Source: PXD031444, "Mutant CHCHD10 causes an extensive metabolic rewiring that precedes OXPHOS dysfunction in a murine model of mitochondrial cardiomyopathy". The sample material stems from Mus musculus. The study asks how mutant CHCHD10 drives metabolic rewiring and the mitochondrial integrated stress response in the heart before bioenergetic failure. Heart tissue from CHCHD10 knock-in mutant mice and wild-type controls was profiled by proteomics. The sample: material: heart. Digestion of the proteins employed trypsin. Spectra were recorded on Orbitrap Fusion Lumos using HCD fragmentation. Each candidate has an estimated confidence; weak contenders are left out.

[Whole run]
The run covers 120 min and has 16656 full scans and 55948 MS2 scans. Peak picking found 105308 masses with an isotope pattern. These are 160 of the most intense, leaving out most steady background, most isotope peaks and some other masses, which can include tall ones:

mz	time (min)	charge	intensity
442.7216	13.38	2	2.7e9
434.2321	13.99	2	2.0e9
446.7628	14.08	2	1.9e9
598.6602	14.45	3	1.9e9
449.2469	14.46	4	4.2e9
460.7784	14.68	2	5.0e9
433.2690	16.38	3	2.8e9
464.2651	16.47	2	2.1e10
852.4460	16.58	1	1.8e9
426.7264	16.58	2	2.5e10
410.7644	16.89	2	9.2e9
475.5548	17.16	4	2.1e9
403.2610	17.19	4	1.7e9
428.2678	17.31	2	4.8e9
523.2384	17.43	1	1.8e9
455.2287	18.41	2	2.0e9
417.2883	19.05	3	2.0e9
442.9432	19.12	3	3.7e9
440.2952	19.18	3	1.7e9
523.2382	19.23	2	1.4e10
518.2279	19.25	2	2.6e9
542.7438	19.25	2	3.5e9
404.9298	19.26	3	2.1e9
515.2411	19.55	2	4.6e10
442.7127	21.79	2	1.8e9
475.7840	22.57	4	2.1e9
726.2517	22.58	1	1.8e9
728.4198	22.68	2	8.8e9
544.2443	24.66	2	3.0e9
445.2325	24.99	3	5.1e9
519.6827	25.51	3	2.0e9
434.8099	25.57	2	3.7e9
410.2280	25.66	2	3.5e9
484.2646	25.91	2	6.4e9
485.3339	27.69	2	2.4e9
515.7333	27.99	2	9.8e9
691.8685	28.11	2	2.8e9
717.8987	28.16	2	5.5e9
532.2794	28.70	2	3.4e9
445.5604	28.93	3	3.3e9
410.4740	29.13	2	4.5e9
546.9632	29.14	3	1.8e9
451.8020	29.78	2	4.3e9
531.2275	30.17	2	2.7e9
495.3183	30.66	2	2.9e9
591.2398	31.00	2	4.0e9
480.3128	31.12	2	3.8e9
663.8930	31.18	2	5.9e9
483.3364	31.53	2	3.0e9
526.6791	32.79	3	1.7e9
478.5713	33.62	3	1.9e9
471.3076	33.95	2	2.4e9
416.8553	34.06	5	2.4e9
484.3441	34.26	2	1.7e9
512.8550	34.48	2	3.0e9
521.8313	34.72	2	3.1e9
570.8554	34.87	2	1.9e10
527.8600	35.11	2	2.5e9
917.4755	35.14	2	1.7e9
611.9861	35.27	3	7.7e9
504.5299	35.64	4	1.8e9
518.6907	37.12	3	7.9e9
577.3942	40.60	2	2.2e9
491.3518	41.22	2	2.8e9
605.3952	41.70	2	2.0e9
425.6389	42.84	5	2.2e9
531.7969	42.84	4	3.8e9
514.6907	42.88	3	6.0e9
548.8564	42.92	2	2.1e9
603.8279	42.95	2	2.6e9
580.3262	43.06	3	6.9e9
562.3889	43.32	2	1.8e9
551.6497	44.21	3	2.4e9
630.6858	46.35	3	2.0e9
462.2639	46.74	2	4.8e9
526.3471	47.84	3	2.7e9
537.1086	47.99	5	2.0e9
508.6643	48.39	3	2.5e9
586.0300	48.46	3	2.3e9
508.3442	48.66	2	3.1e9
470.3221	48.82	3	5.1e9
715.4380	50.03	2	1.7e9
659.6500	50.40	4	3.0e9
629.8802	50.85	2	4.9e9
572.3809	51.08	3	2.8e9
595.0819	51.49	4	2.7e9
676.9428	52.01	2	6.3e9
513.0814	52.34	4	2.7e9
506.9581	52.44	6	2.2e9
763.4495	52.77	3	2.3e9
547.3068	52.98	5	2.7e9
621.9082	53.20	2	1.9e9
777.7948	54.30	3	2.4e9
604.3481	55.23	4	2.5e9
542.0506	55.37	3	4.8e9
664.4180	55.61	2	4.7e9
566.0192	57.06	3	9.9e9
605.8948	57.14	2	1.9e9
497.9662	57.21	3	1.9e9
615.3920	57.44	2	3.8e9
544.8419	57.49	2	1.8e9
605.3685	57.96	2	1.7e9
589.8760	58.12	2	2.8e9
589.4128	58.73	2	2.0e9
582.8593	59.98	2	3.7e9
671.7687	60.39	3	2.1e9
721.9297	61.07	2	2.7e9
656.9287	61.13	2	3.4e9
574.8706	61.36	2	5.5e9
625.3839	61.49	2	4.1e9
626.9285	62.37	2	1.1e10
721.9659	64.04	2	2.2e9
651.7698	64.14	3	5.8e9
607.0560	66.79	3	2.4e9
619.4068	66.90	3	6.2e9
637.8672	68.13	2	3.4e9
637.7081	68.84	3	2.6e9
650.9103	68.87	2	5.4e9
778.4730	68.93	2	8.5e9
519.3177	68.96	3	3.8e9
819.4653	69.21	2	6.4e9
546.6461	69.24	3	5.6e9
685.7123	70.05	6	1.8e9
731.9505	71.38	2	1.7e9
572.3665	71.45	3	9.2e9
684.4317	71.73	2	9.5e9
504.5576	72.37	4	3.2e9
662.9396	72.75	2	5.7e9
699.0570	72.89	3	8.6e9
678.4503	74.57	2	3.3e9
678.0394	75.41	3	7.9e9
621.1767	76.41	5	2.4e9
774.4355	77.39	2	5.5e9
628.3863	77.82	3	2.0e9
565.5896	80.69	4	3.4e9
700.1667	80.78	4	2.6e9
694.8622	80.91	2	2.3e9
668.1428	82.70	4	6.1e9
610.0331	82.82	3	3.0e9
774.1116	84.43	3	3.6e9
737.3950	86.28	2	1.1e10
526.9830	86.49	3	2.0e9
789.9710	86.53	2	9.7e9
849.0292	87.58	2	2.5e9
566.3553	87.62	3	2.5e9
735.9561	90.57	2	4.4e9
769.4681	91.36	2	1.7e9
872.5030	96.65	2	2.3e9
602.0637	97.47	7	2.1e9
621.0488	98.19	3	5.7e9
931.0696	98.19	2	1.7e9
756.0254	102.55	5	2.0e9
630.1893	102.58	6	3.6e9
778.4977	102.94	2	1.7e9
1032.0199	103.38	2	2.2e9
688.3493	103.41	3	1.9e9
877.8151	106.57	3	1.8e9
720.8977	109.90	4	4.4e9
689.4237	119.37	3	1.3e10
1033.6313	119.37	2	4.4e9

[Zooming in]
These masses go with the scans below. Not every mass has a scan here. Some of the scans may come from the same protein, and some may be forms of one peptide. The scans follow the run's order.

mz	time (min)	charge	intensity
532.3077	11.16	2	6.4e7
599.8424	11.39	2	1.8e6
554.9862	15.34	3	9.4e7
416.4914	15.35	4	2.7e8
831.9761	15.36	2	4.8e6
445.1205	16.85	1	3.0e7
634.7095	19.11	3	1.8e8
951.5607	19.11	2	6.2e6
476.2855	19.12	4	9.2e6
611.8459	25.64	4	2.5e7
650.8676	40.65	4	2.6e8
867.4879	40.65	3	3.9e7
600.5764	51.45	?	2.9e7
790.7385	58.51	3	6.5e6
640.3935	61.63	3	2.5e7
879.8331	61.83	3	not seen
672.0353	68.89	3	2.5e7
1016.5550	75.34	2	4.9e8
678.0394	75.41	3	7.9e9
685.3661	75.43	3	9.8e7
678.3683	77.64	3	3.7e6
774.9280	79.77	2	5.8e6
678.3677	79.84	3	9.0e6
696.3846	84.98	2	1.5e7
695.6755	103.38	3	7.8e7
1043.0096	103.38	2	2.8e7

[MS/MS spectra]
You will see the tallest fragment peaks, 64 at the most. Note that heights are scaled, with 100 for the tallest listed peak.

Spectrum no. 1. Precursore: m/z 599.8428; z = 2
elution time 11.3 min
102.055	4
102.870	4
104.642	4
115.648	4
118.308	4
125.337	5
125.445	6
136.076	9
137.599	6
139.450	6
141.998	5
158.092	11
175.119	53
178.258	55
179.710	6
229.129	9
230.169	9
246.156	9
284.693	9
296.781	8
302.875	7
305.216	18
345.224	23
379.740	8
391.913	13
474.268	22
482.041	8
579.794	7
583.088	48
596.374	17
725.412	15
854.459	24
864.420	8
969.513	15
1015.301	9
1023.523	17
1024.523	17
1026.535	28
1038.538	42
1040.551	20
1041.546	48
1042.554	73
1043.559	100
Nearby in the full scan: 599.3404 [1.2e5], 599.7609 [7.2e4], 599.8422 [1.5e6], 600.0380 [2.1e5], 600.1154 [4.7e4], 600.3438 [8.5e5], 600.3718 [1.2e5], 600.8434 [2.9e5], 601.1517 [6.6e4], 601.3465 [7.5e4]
Ions assigned: 102.055: immonium E | 136.076: immonium Y | 158.092: y1-NH3 | 175.119: y1 | 229.129: y2-NH3 | 246.156: y2 | 305.216: intact tag | 345.224: y3 | 474.268: y4 | 596.374: b2 | 725.412: b3 | 854.459: b4
Rank 1: K(+304.21)YEEVAR (prob. 0.70); alternatively (+304.21)-KYEEVAR (prob. 0.05)
Too few site-determining ions to place the modification firmly.
Source protein: Tropomyosin alpha-1 chain (Tpm1, P58771) (or a close relative), if the peptide is right

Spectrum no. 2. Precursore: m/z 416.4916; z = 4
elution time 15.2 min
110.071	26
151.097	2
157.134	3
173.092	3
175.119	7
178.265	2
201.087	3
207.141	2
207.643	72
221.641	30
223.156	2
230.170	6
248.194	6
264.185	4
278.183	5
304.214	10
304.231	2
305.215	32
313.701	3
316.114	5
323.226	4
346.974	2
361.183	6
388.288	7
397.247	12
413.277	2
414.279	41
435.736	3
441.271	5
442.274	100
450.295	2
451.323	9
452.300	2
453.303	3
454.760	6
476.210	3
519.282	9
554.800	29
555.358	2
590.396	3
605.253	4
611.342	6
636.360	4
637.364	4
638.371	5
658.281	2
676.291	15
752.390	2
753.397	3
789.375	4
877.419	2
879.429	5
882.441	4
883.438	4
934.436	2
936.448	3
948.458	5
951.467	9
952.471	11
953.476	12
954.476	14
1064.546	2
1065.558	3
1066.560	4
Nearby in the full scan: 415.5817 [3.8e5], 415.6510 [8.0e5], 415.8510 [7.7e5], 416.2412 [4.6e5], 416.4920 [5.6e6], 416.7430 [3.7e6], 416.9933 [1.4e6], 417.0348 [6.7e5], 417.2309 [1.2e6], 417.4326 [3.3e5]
Ions assigned: 110.071: immonium H | 173.092: internal AE-CO | 201.087: internal AE | 221.641: b1++ | 278.183: b2++ | 304.214: y2++ | 305.215: intact tag | 313.701: b3++ | 316.114: internal AED | 397.247: y4++ | 414.279: a1 | 435.736: b5++ | 442.274: b1 | 451.323: y1 | 454.760: y5++ | 519.282: y6++ | 554.800: y7++ | 555.358: b2 | 590.396: y2-NH3 | 611.342: y8++
Rank 1: (+304.21)-HIAEDADRK(+304.21) (prob. 0.99)
Source protein: Tropomyosin alpha-1 chain (Tpm1, P58771)

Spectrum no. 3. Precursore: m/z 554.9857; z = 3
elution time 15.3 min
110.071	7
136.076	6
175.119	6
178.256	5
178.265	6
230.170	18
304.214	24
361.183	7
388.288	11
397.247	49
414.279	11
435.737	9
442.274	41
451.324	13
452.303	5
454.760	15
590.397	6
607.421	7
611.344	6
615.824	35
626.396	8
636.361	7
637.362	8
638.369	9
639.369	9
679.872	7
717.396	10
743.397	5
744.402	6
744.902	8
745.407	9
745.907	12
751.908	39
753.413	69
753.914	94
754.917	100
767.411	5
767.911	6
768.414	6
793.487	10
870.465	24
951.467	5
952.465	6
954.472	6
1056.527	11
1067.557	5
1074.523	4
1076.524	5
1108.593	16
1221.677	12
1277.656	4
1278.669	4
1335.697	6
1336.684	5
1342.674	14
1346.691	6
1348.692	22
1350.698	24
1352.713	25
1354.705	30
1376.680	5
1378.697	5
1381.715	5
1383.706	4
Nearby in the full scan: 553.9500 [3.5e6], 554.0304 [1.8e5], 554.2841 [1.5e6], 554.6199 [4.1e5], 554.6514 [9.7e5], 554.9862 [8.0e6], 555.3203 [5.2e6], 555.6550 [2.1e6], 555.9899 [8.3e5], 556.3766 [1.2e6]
The same neutral mass as scan 2, at another charge and at about the same time. Shared peaks include scan 2's b1, b5++, y1, y2++, y4++, y5++ and y8++.
Ions assigned: 110.071: immonium H | 304.214: y2++ | 397.247: y4++ | 414.279: a1 | 435.737: b5++ | 442.274: b1 | 451.324: y1 | 454.760: y5++ | 590.397: y2-NH3 | 607.421: y2 | 611.344: y8++ | 626.396: b3 | 793.487: y4 | 870.465: b5 | 1056.527: b7 | 1108.593: y7 | 1221.677: y8
Rank 1: (+304.21)-HIAEDADRK(+304.21) (prob. 0.99)
Source protein: Tropomyosin alpha-1 chain (Tpm1, P58771)

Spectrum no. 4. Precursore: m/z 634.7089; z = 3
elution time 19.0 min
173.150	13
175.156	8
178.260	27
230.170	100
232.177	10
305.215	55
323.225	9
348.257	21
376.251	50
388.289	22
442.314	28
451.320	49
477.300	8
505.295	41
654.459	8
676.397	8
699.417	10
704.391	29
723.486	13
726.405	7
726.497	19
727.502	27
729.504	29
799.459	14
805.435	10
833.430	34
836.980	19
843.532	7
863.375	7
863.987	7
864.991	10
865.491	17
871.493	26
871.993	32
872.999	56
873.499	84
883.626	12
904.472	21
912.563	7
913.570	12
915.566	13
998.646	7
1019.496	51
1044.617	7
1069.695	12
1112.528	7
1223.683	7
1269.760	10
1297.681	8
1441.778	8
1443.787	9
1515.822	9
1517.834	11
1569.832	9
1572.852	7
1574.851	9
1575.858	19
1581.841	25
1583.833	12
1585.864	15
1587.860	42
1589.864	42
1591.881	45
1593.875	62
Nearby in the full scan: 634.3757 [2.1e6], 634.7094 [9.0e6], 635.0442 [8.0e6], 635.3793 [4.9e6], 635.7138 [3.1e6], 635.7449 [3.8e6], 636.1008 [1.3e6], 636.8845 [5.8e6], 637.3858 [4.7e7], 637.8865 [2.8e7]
Ions assigned: 305.215: intact tag | 348.257: a1 | 376.251: b1 | 442.314: y2++ | 451.320: y1 | 477.300: a2 | 505.295: b2 | 676.397: a4 | 699.417: y7++ | 704.391: b4 | 726.405: b8++ | 805.435: a5 | 833.430: b5 | 883.626: y2 | 904.472: b6 | 998.646: y3 | 1019.496: b7 | 1069.695: y4 | 1269.760: y6
Rank 1: (+304.21)-AEQAEADK(+304.21)K(+304.21) (prob. 0.99)
Source protein: Tropomyosin alpha-1 chain (Tpm1, P58771) (or a close relative)

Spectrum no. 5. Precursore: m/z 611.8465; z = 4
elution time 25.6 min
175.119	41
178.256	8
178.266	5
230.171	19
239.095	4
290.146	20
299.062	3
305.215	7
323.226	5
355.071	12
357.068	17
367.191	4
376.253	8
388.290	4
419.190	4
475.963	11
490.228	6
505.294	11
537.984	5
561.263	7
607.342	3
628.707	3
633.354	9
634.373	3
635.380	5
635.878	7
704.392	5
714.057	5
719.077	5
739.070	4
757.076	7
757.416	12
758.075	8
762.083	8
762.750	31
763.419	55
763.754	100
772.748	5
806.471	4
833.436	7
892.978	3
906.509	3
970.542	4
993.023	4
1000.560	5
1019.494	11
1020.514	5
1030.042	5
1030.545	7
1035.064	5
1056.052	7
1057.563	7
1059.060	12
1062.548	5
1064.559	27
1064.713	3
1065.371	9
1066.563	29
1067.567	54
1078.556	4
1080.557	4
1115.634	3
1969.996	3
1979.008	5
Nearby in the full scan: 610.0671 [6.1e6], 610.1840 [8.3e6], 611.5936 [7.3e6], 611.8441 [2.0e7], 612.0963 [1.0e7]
Relative to scan 4, the neutral mass is about 542.25 Da heavier. Shared peaks include scan 4's b1, b2, b4, b5 and b7. Moved by the same mass, divided by the ion's charge: scan 4's y7++ to 970.542 (y12++ here).
Ions assigned: 175.119: y1 | 290.146: y2 | 305.215: intact tag | 376.253: b1 | 419.190: y3 | 475.963: y7+++ | 490.228: y4 | 505.294: b2 | 537.984: y9+++ | 561.263: y5 | 607.342: precursor-H2O++++ | 628.707: b9+++ | 633.354: b3 | 704.392: b4 | 719.077: b12+++ | 757.416: b13+++ | 806.471: y9++ | 833.436: b5 | 906.509: y11++ | 970.542: y12++ | 1019.494: b7 | 1035.064: y13++
Rank 1: (+304.21)-AEQAEADK(+304.21)K(+304.21)AAEDR (prob. 0.99)
Source protein: Tropomyosin alpha-1 chain (Tpm1, P58771)

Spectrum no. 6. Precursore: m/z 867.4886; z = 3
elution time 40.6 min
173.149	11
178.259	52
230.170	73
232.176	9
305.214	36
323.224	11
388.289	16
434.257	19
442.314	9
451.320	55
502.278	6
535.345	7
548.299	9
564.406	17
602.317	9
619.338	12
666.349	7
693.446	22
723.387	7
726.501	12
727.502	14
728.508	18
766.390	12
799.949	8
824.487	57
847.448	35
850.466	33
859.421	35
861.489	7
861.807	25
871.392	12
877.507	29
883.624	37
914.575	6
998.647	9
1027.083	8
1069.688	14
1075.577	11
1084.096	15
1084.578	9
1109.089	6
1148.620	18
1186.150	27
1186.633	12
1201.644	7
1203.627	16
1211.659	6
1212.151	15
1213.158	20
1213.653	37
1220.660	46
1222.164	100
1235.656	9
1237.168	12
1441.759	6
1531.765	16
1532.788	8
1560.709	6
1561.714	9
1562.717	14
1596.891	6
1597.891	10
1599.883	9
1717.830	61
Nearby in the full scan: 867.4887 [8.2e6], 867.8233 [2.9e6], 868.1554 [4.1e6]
Ions assigned: 305.214: intact tag | 434.257: b1 | 442.314: y2++ | 451.320: y1 | 502.278: b6++ | 535.345: y4++ | 548.299: b2 | 602.317: b8++ | 619.338: b3 | 666.349: b9++ | 766.390: b11++ | 847.448: b5 | 859.421: b13++ | 861.489: precursor-H2O+++ | 861.807: precursor-NH3+++ | 877.507: y10++ | 883.624: y2 | 998.647: y3 | 1027.083: y13++ | 1069.688: y4 | 1075.577: b14++ | 1084.096: y14++ | 1203.627: b8 | 1531.765: b11 | 1597.891: y9 | 1717.830: b13
Rank 1: (+304.21)-ENAIDRAEQAEADK(+304.21)K(+304.21) (prob. 0.50); alternatively (+304.21)-ENALDRAEQAEADK(+304.21)K(+304.21) (prob. 0.50)
These differ only by I and L, which have the same mass.
Source protein: Tropomyosin alpha-1 chain (Tpm1, P58771) (or a close relative)

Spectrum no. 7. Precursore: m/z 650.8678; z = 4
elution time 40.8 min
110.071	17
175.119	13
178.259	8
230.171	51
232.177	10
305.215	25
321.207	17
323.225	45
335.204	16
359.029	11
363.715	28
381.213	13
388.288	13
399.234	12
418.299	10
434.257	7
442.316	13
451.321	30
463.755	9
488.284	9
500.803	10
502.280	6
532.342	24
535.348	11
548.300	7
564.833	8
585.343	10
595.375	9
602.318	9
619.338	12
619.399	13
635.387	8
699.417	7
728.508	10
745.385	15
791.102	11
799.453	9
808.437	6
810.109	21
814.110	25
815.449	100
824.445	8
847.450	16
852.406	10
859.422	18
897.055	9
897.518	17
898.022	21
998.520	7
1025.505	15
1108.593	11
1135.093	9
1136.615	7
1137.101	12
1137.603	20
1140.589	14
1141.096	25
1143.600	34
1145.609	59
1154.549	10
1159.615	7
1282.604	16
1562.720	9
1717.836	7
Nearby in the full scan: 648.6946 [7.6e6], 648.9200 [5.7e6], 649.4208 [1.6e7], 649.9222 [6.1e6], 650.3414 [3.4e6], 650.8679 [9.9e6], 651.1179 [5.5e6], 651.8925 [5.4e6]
Ions assigned: 305.215: intact tag | 434.257: b1 | 442.316: y2++ | 451.321: y1 | 502.280: b6++ | 535.348: y4++ | 548.300: b2 | 585.343: y10+++ | 602.318: b8++ | 619.338: b3 | 635.387: y6++ | 699.417: y7++ | 799.453: y9++ | 847.450: b5 | 859.422: b13++ | 1717.836: b13
Rank 1: (+304.21)-ENAIDRAEQAEADK(+304.21)K(+304.21) (prob. 0.50); alternatively (+304.21)-ENALDRAEQAEADK(+304.21)K(+304.21) (prob. 0.50)
These differ only by I and L, which have the same mass.
Source protein: Tropomyosin alpha-1 chain (Tpm1, P58771) (or a close relative)

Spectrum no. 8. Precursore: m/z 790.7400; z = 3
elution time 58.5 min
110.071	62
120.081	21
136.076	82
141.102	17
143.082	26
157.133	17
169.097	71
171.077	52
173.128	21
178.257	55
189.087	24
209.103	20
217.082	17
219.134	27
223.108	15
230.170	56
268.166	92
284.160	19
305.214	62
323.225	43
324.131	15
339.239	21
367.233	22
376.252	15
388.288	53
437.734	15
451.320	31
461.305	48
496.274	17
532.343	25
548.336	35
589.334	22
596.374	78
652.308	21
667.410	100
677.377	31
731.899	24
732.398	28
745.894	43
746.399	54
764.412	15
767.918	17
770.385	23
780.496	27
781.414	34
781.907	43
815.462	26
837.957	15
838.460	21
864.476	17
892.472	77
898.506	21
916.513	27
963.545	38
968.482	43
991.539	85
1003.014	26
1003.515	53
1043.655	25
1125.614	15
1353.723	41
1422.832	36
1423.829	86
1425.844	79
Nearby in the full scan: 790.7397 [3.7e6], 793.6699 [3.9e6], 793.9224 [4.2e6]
Ions assigned: 110.071: immonium H | 136.076: immonium Y | 219.134: y2 | 305.214: intact tag | 324.131: internal DHA | 596.374: b2 | 667.410: b3 | 745.894: b10++ | 746.399: b10++ isotope | 780.496: b4 | 781.414: b11++ | 837.957: b12++ | 838.460: b12++ isotope | 1125.614: b7 | 1353.723: b9
Rank 1: YK(+304.21)AISEELDHALNDM(+15.99)TSI (prob. 0.90)
Source protein: Tropomyosin alpha-1 chain (Tpm1, P58771)

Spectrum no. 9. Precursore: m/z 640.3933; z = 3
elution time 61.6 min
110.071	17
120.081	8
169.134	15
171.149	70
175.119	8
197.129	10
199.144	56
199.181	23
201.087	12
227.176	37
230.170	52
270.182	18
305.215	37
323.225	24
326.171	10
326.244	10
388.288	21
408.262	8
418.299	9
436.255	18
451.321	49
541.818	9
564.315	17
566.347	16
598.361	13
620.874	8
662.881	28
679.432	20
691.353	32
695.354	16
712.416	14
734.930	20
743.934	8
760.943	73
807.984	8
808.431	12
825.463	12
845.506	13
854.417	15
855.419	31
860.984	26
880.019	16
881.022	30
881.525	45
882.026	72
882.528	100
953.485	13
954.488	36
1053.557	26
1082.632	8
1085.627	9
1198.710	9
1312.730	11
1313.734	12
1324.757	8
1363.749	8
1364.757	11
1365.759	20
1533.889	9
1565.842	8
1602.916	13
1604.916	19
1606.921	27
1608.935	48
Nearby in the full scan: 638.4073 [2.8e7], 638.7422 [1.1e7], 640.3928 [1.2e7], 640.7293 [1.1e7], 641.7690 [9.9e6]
Ions assigned: 305.215: intact tag | 408.262: a1 | 436.255: b1 | 451.321: y1 | 564.315: b2 | 566.347: y2 | 620.874: b5++ | 679.432: y3 | 695.354: b3 | 734.930: b7++ | 808.431: b4
Rank 1: (+304.21)-MQMLK(+304.21)LDK(+304.21) (prob. 0.90)
Source protein: Tropomyosin alpha-1 chain (Tpm1, P58771) (or a close relative)

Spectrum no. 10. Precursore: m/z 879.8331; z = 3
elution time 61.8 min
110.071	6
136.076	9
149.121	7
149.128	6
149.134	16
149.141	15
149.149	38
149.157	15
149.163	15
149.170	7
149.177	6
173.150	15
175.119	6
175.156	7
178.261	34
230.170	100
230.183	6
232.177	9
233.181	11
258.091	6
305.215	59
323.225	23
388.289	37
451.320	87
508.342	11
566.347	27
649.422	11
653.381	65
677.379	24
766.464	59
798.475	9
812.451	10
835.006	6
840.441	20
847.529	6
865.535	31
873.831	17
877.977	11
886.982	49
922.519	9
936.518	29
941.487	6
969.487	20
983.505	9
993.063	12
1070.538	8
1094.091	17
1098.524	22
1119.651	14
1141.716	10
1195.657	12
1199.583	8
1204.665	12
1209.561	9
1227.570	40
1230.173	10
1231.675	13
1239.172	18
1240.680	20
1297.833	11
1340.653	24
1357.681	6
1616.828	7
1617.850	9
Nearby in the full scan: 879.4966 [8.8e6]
Ions assigned: 136.076: immonium Y | 305.215: intact tag | 451.320: y1 | 566.347: y2 | 649.422: y6++ | 653.381: y3 | 677.379: b3 | 766.464: y4 | 798.475: y12+++ | 812.451: a4 | 835.006: y9++ | 840.441: b4 | 847.529: y5-H2O | 865.535: y5 | 873.831: precursor-H2O+++ | 877.977: b9-H2O++ | 886.982: b9++ | 936.518: b10++ | 941.487: a5 | 969.487: b5 | 993.063: b11++ | 1070.538: a6 | 1094.091: b13++ | 1098.524: b6 | 1199.583: a7 | 1209.561: b7-H2O | 1227.570: b7 | 1297.833: y6 | 1340.653: b8
Rank 1: EDK(+304.21)YEEEIK(+304.21)VLSDK(+304.21) (prob. 0.99)
Source protein: Tropomyosin alpha-1 chain (Tpm1, P58771)

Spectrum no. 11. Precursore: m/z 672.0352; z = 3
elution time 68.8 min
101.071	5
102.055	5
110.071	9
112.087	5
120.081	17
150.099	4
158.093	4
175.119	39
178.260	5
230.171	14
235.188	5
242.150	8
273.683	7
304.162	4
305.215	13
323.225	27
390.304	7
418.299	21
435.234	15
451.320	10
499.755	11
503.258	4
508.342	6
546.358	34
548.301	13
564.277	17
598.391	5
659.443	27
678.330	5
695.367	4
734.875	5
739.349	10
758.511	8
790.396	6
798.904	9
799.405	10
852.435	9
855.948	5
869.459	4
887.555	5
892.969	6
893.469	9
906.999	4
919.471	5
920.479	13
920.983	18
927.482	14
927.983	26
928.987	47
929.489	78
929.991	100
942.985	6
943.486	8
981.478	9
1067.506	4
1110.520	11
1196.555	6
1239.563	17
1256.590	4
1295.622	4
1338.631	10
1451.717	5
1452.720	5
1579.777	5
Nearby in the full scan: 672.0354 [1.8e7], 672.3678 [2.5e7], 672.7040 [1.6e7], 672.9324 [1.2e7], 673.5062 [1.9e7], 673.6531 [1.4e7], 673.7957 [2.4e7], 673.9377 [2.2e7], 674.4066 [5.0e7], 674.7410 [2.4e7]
Ions assigned: 101.071: immonium Q | 102.055: immonium E | 112.087: immonium R-NH3 | 158.093: y1-NH3 | 175.119: y1 | 304.162: y2 | 305.215: intact tag | 390.304: a1 | 418.299: b1 | 435.234: y7++ | 499.755: y8++ | 503.258: y4 | 546.358: b2 | 564.277: y9++ | 659.443: b3 | 678.330: y11++ | 734.875: y12++ | 739.349: y6-NH3 | 758.511: b4 | 790.396: y13-NH3++ | 798.904: y13++ | 799.405: y13++ isotope | 852.435: y7-NH3 | 869.459: y7 | 887.555: b5 | 981.478: y8-NH3 | 1110.520: y9-NH3 | 1239.563: y10-NH3 | 1256.590: y10 | 1338.631: y11-NH3 | 1451.717: y12-NH3 | 1452.720: y12-NH3 isotope | 1579.777: y13-NH3
Rank 1: (+304.21)-IQLVEEELD(-18.01)RAQER (prob. 0.85)
Source protein: Tropomyosin alpha-1 chain (Tpm1, P58771) (or a close relative)

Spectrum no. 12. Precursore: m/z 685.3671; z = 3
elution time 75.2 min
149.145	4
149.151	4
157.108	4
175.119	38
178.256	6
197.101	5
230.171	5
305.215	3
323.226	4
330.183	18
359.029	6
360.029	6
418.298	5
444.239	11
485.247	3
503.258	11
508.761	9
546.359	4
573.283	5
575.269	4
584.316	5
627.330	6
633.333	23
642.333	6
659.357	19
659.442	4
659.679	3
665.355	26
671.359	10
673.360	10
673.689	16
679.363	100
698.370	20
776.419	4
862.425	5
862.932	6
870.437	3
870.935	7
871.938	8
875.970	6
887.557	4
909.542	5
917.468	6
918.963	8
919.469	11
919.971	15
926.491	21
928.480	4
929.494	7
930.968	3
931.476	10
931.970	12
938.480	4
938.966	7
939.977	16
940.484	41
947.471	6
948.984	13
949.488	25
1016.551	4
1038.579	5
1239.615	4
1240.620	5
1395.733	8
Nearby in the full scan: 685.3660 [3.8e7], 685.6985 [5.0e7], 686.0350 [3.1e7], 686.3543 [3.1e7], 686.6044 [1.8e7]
Compared with scan 11, the neutral mass is about 40.00 Da heavier. Recurring here: scan 11's b1, b2, b3, y1 and y4.
Ions assigned: 157.108: y1-H2O | 175.119: y1 | 305.215: intact tag | 330.183: y5++ | 418.298: b1 | 444.239: y7++ | 485.247: y4-H2O | 503.258: y4 | 508.761: y8++ | 546.359: b2 | 573.283: y9++ | 642.333: y5-NH3 | 659.357: y5 | 659.442: b3 | 679.363: precursor-H2O+++ | 776.419: b10++ | 870.437: y7-NH3 | 875.970: b12++ | 909.542: b5 | 931.970: b13-NH3++ | 940.484: b13++ | 1038.579: b6 | 1395.733: b9
Rank 1: (+304.21)-IQLVEEELDRAQER, carrying a sodium ion in place of a proton (+21.982 Da) at an undetermined site (prob. 0.90)
Source protein: Tropomyosin alpha-1 chain (Tpm1, P58771) (or a close relative)

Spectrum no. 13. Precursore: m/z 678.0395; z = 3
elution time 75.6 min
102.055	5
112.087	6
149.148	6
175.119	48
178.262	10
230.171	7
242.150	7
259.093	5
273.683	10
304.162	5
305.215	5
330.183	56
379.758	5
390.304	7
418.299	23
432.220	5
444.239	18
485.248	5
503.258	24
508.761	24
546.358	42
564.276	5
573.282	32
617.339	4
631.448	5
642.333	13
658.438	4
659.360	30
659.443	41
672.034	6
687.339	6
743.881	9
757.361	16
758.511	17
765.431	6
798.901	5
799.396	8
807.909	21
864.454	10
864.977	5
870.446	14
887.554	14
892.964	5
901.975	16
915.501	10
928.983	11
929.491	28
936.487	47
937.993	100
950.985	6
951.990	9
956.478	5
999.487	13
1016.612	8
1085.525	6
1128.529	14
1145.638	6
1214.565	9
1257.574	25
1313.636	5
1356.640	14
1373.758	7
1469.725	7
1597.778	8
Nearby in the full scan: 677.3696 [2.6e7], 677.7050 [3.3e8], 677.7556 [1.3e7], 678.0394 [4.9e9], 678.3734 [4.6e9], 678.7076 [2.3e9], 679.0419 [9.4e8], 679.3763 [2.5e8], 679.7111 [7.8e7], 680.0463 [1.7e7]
Against scan 11, this peptide measures about 18.01 Da heavier. Shared peaks include that scan's b1, b2, b3, b4, b5, y1, y2 and y4. Moved by the same mass, divided by the ion's charge: that scan's y7++ to 444.239, y8++ to 508.761, y9++ to 573.282, y11++ to 687.339, y12++ to 743.881.
Ions assigned: 102.055: immonium E | 112.087: immonium R-NH3 | 175.119: y1 | 242.150: internal QL | 259.093: internal EE | 304.162: y2 | 305.215: intact tag | 330.183: y5++ | 390.304: a1 | 418.299: b1 | 432.220: y3 | 444.239: y7++ | 485.248: y4-H2O | 503.258: y4 | 508.761: y8++ | 546.358: b2 | 564.276: y9-H2O++ | 573.282: y9++ | 631.448: a3 | 642.333: y5-NH3 | 659.360: y5 | 659.443: b3 | 672.034: precursor-H2O+++ | 687.339: y11++ | 743.881: y12++ | 757.361: y6-NH3 | 758.511: b4 | 765.431: b10++ | 798.901: y13-H2O++ | 799.396: y13-NH3++ | 807.909: y13++ | 864.977: b12++ | 870.446: y7-NH3 | 887.554: b5 | 929.491: b13++ | 999.487: y8-NH3 | 1128.529: y9-NH3 | 1145.638: b7 | 1257.574: y10-NH3 | 1356.640: y11-NH3 | 1373.758: b9 | 1469.725: y12-NH3 | 1597.778: y13-NH3
Rank 1: (+304.21)-IQLVEEELDRAQER (prob. 0.99)
Source protein: Tropomyosin alpha-1 chain (Tpm1, P58771) (or a close relative)

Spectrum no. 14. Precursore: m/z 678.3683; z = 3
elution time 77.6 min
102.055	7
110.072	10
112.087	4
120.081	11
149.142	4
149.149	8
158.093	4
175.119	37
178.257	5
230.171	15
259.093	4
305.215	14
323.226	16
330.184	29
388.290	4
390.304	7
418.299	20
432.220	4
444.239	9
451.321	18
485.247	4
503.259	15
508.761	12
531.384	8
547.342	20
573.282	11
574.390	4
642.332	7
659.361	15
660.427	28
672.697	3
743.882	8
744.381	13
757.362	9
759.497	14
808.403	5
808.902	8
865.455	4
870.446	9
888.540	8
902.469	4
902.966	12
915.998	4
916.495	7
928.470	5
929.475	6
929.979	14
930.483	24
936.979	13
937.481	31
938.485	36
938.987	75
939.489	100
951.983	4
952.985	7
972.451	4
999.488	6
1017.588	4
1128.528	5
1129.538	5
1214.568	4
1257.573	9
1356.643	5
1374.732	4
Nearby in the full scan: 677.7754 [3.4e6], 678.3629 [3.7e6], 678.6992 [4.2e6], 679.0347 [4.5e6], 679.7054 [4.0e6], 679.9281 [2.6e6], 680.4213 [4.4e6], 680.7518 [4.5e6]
Relative to scan 13, the neutral mass is about 0.99 Da heavier. The peaks in common include that scan's y3, y4, y5, y5++, y7++, y8++, y9++ and y12++. Shifted by that mass: that scan's b2 to 547.342, b3 to 660.427, b4 to 759.497, b5 to 888.540, b9 to 1374.732.
Ions assigned: 102.055: immonium E | 112.087: immonium R-NH3 | 158.093: y1-NH3 | 175.119: y1 | 259.093: internal EE | 305.215: intact tag | 330.184: y5++ | 390.304: a1 | 418.299: b1 | 432.220: y3 | 444.239: y7++ | 485.247: y4-H2O | 503.259: y4 | 508.761: y8++ | 547.342: b2 | 573.282: y9++ | 642.332: y5-NH3 | 659.361: y5 | 660.427: b3 | 672.697: precursor-NH3+++ | 743.882: y12++ | 744.381: y12++ isotope | 757.362: y6-NH3 | 759.497: b4 | 808.403: y13++ | 808.902: y13++ isotope | 870.446: y7-NH3 | 888.540: b5 | 999.488: y8-NH3 | 1017.588: b6 | 1128.528: y9-NH3 | 1129.538: y9-NH3 isotope | 1257.573: y10-NH3 | 1356.643: y11-NH3 | 1374.732: b9
Rank 1: (+304.21)-IQ(+0.98)LVEEELDRAQER (prob. 0.99)
Source protein: Tropomyosin alpha-1 chain (Tpm1, P58771) (or a close relative)

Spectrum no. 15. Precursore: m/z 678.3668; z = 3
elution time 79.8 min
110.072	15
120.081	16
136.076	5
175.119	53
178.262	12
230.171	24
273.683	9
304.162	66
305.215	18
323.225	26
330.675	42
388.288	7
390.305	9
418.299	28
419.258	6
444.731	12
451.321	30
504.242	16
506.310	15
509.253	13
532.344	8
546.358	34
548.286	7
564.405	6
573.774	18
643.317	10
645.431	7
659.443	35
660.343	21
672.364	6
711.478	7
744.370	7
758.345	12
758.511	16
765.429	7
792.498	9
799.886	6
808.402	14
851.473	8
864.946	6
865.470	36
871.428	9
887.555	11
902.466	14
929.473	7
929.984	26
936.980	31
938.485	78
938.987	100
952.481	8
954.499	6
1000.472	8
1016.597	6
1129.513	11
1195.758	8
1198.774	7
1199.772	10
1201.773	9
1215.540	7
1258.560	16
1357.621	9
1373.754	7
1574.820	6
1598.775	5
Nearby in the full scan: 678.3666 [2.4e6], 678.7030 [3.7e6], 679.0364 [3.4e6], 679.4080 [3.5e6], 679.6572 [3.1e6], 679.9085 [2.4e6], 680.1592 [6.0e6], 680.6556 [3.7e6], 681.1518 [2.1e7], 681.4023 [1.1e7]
Same precursor as scan 14, but 2 min later. A modification may sit on another residue here, which would move the fragments between the two sites. Shared peaks include that scan's b1, y1 and y13++.
Ions assigned: 175.119: y1 | 304.162: y2 | 305.215: intact tag | 330.675: y5++ | 390.305: a1 | 418.299: b1 | 444.731: y7++ | 504.242: y4 | 509.253: y8++ | 546.358: b2 | 573.774: y9++ | 643.317: y5-NH3 | 659.443: b3 | 660.343: y5 | 672.364: precursor-H2O+++ | 744.370: y12++ | 758.345: y6-NH3 | 758.511: b4 | 765.429: b10++ | 799.886: y13-NH3++ | 808.402: y13++ | 865.470: b12++ | 871.428: y7-NH3 | 887.555: b5 | 929.984: b13++ | 1000.472: y8-NH3 | 1016.597: b6 | 1129.513: y9-NH3 | 1258.560: y10-NH3 | 1357.621: y11-NH3 | 1373.754: b9 | 1598.775: y13-NH3
Rank 1: (+304.21)-IQLVEEELDRAQ(+0.98)ER (prob. 0.98)
Source protein: Tropomyosin alpha-1 chain (Tpm1, P58771) (or a close relative)

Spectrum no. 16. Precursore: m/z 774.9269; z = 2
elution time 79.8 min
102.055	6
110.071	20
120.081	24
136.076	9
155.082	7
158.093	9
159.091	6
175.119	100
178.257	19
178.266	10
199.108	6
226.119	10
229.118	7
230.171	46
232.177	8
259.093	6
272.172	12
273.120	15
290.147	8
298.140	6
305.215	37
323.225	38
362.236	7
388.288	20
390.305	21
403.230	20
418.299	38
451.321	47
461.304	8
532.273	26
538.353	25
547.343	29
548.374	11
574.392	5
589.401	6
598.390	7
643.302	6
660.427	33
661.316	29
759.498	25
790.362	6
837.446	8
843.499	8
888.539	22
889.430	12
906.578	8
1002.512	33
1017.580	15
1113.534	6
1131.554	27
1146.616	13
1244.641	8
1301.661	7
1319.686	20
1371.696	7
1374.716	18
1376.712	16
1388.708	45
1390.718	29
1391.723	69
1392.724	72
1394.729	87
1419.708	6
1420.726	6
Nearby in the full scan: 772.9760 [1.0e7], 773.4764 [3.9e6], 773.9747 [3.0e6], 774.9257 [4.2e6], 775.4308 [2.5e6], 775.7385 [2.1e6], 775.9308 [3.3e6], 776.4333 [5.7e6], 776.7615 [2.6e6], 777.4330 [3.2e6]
Compared with scan 14, this peptide measures about 484.24 Da lighter. Recurring here: that scan's b1, b2, b3, b4, b5, b6 and y1.
Ions assigned: 102.055: immonium E | 158.093: y1-NH3 | 175.119: y1 | 273.120: y2-NH3 | 290.147: y2 | 305.215: intact tag | 390.305: a1 | 403.230: y3 | 418.299: b1 | 532.273: y4 | 547.343: b2 | 643.302: y5-H2O | 660.427: b3 | 661.316: y5 | 759.498: b4 | 790.362: y6 | 888.539: b5 | 889.430: y7 | 1002.512: y8 | 1017.580: b6 | 1113.534: y9-H2O | 1131.554: y9 | 1146.616: b7
Rank 1: (+304.21)-IQ(+0.98)LVEEELDR (prob. 0.99)
Source protein: Tropomyosin alpha-1 chain (Tpm1, P58771) (or a close relative)

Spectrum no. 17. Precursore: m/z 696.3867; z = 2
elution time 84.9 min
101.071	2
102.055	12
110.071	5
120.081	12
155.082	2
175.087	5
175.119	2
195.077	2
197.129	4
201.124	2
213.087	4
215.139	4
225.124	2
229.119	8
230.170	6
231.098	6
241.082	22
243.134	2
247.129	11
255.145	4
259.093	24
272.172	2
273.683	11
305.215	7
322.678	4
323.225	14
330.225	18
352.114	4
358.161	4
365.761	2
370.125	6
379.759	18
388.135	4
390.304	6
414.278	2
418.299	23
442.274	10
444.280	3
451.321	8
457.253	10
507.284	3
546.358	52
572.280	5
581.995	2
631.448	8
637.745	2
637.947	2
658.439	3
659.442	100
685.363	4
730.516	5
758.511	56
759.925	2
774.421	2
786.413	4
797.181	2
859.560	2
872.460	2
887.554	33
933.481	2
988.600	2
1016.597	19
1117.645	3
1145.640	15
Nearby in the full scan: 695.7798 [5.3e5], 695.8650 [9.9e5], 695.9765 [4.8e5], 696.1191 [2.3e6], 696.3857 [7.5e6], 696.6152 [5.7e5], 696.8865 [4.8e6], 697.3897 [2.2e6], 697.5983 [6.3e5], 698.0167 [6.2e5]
Compared with scan 13, this peptide measures about 640.34 Da lighter. The peaks in common include that scan's b1, b2, b3, b4, b5 and b7.
Ions assigned: 101.071: immonium Q | 102.055: immonium E | 215.139: internal EL-CO | 225.124: internal EL-H2O | 229.119: y2-H2O | 231.098: internal EE-CO | 241.082: internal EE-H2O | 243.134: internal EL | 247.129: y2 | 259.093: internal EE | 305.215: intact tag | 358.161: y3-H2O | 370.125: internal EEE-H2O | 388.135: internal EEE | 390.304: a1 | 418.299: b1 | 546.358: b2 | 631.448: a3 | 659.442: b3 | 730.516: a4 | 758.511: b4 | 859.560: a5 | 887.554: b5 | 988.600: a6 | 1016.597: b6 | 1117.645: a7 | 1145.640: b7
Rank 1: (+304.21)-IQLVEEELD (prob. 0.99)
Source protein: Tropomyosin alpha-1 chain (Tpm1, P58771) (or a close relative)

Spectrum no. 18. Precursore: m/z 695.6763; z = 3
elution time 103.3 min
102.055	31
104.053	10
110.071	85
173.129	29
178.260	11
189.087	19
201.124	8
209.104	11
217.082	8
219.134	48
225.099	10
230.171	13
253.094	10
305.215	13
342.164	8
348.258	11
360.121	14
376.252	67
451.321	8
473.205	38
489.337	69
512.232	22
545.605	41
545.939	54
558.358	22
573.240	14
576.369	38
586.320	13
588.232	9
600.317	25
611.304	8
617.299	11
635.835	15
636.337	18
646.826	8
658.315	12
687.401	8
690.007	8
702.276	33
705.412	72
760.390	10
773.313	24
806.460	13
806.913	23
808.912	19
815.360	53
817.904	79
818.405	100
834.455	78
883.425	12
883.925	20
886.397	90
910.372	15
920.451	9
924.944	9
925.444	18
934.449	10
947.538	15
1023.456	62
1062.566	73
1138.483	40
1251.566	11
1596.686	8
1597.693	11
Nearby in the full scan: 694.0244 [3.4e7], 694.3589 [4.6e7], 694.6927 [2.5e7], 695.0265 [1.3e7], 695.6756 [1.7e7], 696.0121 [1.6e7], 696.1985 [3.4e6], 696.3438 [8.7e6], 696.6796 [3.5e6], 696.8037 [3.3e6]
Ions assigned: 102.055: immonium E | 104.053: immonium M | 110.071: immonium H | 189.087: internal TS | 201.124: y2-H2O | 209.104: internal HA | 217.082: internal SE | 219.134: y2 | 225.099: internal DH-CO | 253.094: internal DH | 305.215: intact tag | 348.258: a1 | 376.252: b1 | 489.337: b2 | 512.232: y9++ | 558.358: b3-H2O | 576.369: b3 | 588.232: y5 | 600.317: b8++ | 635.835: b9++ | 636.337: b9++ isotope | 687.401: b4-H2O | 690.007: precursor-NH3+++ | 702.276: y6 | 705.412: b4 | 806.460: a5 | 815.360: y7 | 817.904: b12++ | 818.405: b12++ isotope | 834.455: b5 | 883.425: b13++ | 883.925: b13++ isotope | 886.397: y8 | 924.944: b14-H2O++ | 925.444: b14-H2O++ isotope | 947.538: b6 | 1023.456: y9 | 1062.566: b7 | 1138.483: y10 | 1251.566: y11 | 1596.686: y14 | 1597.693: y14 isotope
Rank 1: (+304.21)-AISEELDHALNDMTSI plus a sodium ion in place of a proton (+21.982 Da), site not determined (prob. 0.90)
Source protein: Tropomyosin alpha-1 chain (Tpm1, P58771)

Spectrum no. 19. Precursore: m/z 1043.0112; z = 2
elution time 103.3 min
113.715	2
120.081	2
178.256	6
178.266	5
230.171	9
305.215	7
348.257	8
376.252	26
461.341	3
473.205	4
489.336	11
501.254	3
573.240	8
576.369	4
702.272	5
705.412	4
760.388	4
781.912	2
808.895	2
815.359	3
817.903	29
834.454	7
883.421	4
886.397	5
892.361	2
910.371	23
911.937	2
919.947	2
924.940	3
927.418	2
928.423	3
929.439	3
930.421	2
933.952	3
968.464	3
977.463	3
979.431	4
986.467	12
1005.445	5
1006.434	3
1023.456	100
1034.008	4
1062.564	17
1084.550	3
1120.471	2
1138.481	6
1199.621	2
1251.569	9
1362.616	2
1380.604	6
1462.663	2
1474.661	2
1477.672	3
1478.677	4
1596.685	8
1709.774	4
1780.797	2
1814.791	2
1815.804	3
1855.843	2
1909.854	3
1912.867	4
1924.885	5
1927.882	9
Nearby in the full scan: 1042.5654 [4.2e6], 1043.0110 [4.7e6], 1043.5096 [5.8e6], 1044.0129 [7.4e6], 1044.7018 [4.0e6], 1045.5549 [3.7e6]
The same neutral mass as scan 18, at another charge and at about the same time. Recurring here: that scan's b13++, y6, y7, y8, y9, y10, y11 and y14.
Ions assigned: 305.215: intact tag | 348.257: a1 | 376.252: b1 | 461.341: a2 | 489.336: b2 | 576.369: b3 | 702.272: y6 | 705.412: b4 | 808.895: b12-H2O++ | 815.359: y7 | 817.903: b12++ | 834.454: b5 | 883.421: b13++ | 886.397: y8 | 924.940: b14-H2O++ | 933.952: b14++ | 968.464: b15-H2O++ | 977.463: b15++ | 1005.445: y9-H2O | 1006.434: y9-NH3 | 1023.456: y9 | 1034.008: precursor-H2O++ | 1062.564: b7 | 1120.471: y10-H2O | 1138.481: y10 | 1199.621: b8 | 1251.569: y11 | 1380.604: y12 | 1596.685: y14 | 1709.774: y15
Rank 1: (+304.21)-AISEELDHALNDMTSI with a sodium ion in place of a proton (+21.982 Da) (unlocalised) (prob. 0.90)
Source protein: Tropomyosin alpha-1 chain (Tpm1, P58771)

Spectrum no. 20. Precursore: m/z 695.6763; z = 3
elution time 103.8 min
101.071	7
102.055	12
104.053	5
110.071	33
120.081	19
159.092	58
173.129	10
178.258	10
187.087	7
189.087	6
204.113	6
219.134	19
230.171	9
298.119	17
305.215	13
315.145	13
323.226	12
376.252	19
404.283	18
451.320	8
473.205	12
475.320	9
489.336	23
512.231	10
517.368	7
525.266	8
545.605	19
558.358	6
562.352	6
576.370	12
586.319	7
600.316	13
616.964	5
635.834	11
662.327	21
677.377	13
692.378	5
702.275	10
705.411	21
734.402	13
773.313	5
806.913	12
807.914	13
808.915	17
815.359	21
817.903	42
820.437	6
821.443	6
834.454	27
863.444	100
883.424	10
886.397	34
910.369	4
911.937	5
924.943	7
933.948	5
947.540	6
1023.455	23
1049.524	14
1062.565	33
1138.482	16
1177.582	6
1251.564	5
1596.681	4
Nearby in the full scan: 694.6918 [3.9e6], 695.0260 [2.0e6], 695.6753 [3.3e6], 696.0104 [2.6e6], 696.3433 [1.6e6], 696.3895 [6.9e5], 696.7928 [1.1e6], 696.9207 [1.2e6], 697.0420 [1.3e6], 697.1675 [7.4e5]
The same precursor as scan 18. Recurring here: that scan's y6, y7, y8, y9, y9++, y10, y11 and y14.
Ions assigned: 102.055: immonium E | 104.053: immonium M | 110.071: immonium H | 189.087: internal TS | 219.134: y2 | 305.215: intact tag | 376.252: b1 | 489.336: b2 | 512.231: y9++ | 558.358: b3-H2O | 576.370: b3 | 600.316: b8++ | 635.834: b9++ | 692.378: b10++ | 702.275: y6 | 705.411: b4 | 815.359: y7 | 817.903: b12++ | 834.454: b5 | 883.424: b13++ | 886.397: y8 | 924.943: b14-H2O++ | 933.948: b14++ | 947.540: b6 | 1023.455: y9 | 1062.565: b7 | 1138.482: y10 | 1251.564: y11 | 1596.681: y14
Rank 1: (+304.21)-AISEELDHALNDMTSI + a sodium ion in place of a proton (+21.982 Da) (site open) (prob. 0.90)
Source protein: Tropomyosin alpha-1 chain (Tpm1, P58771)

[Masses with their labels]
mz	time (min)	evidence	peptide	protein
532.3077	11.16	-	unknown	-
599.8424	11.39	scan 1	K(+304.21)YEEVAR (uncertain)	Tpm1 (or a close relative), if the peptide is right
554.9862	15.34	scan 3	(+304.21)-HIAEDADRK(+304.21)	Tpm1
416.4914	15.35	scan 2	(+304.21)-HIAEDADRK(+304.21)	Tpm1
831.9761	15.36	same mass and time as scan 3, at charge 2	(+304.21)-HIAEDADRK(+304.21)	Tpm1
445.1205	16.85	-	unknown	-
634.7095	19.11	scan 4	(+304.21)-AEQAEADK(+304.21)K(+304.21)	Tpm1 (or a close relative)
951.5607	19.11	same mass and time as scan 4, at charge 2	(+304.21)-AEQAEADK(+304.21)K(+304.21)	Tpm1 (or a close relative)
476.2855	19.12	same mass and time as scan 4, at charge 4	(+304.21)-AEQAEADK(+304.21)K(+304.21)	Tpm1 (or a close relative)
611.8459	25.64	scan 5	(+304.21)-AEQAEADK(+304.21)K(+304.21)AAEDR	Tpm1
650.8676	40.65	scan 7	(+304.21)-ENAIDRAEQAEADK(+304.21)K(+304.21) (I or L uncertain)	Tpm1 (or a close relative)
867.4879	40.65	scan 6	(+304.21)-ENAIDRAEQAEADK(+304.21)K(+304.21) (I or L uncertain)	Tpm1 (or a close relative)
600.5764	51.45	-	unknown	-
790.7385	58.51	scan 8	YK(+304.21)AISEELDHALNDM(+15.99)TSI	Tpm1
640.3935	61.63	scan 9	(+304.21)-MQMLK(+304.21)LDK(+304.21)	Tpm1 (or a close relative)
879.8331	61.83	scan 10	EDK(+304.21)YEEEIK(+304.21)VLSDK(+304.21)	Tpm1
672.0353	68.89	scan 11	(+304.21)-IQLVEEELD(-18.01)RAQER	Tpm1 (or a close relative)
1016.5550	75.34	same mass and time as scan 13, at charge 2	(+304.21)-IQLVEEELDRAQER	Tpm1 (or a close relative)
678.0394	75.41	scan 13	(+304.21)-IQLVEEELDRAQER	Tpm1 (or a close relative)
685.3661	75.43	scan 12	(+304.21)-IQLVEEELDRAQER and a sodium ion in place of a proton (+21.982 Da), position not fixed by the fragments	Tpm1 (or a close relative)
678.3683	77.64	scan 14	(+304.21)-IQ(+0.98)LVEEELDRAQER	Tpm1 (or a close relative)
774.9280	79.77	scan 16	(+304.21)-IQ(+0.98)LVEEELDR	Tpm1 (or a close relative)
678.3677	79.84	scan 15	(+304.21)-IQLVEEELDRAQ(+0.98)ER	Tpm1 (or a close relative)
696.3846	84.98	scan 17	(+304.21)-IQLVEEELD	Tpm1 (or a close relative)
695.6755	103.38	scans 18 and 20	(+304.21)-AISEELDHALNDMTSI and a sodium ion in place of a proton (+21.982 Da), position not fixed by the fragments	Tpm1
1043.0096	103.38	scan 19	(+304.21)-AISEELDHALNDMTSI plus a sodium ion in place of a proton (+21.982 Da), site not determined	Tpm1

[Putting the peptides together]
- Scans 2, 3, 4, 5, 6, 7, 8, 9, 10, 11, 12, 13, 14, 15, 16, 17, 18, 19 and 20: 11 peptides of Tropomyosin alpha-1 chain (Tpm1, P58771). These scans cover residues 8-35, 92-105, 153-161, 218-231 and 267-284 of its 284 residues. 6 of the peptides could also come from a close relative. Scan 1 may belong here too.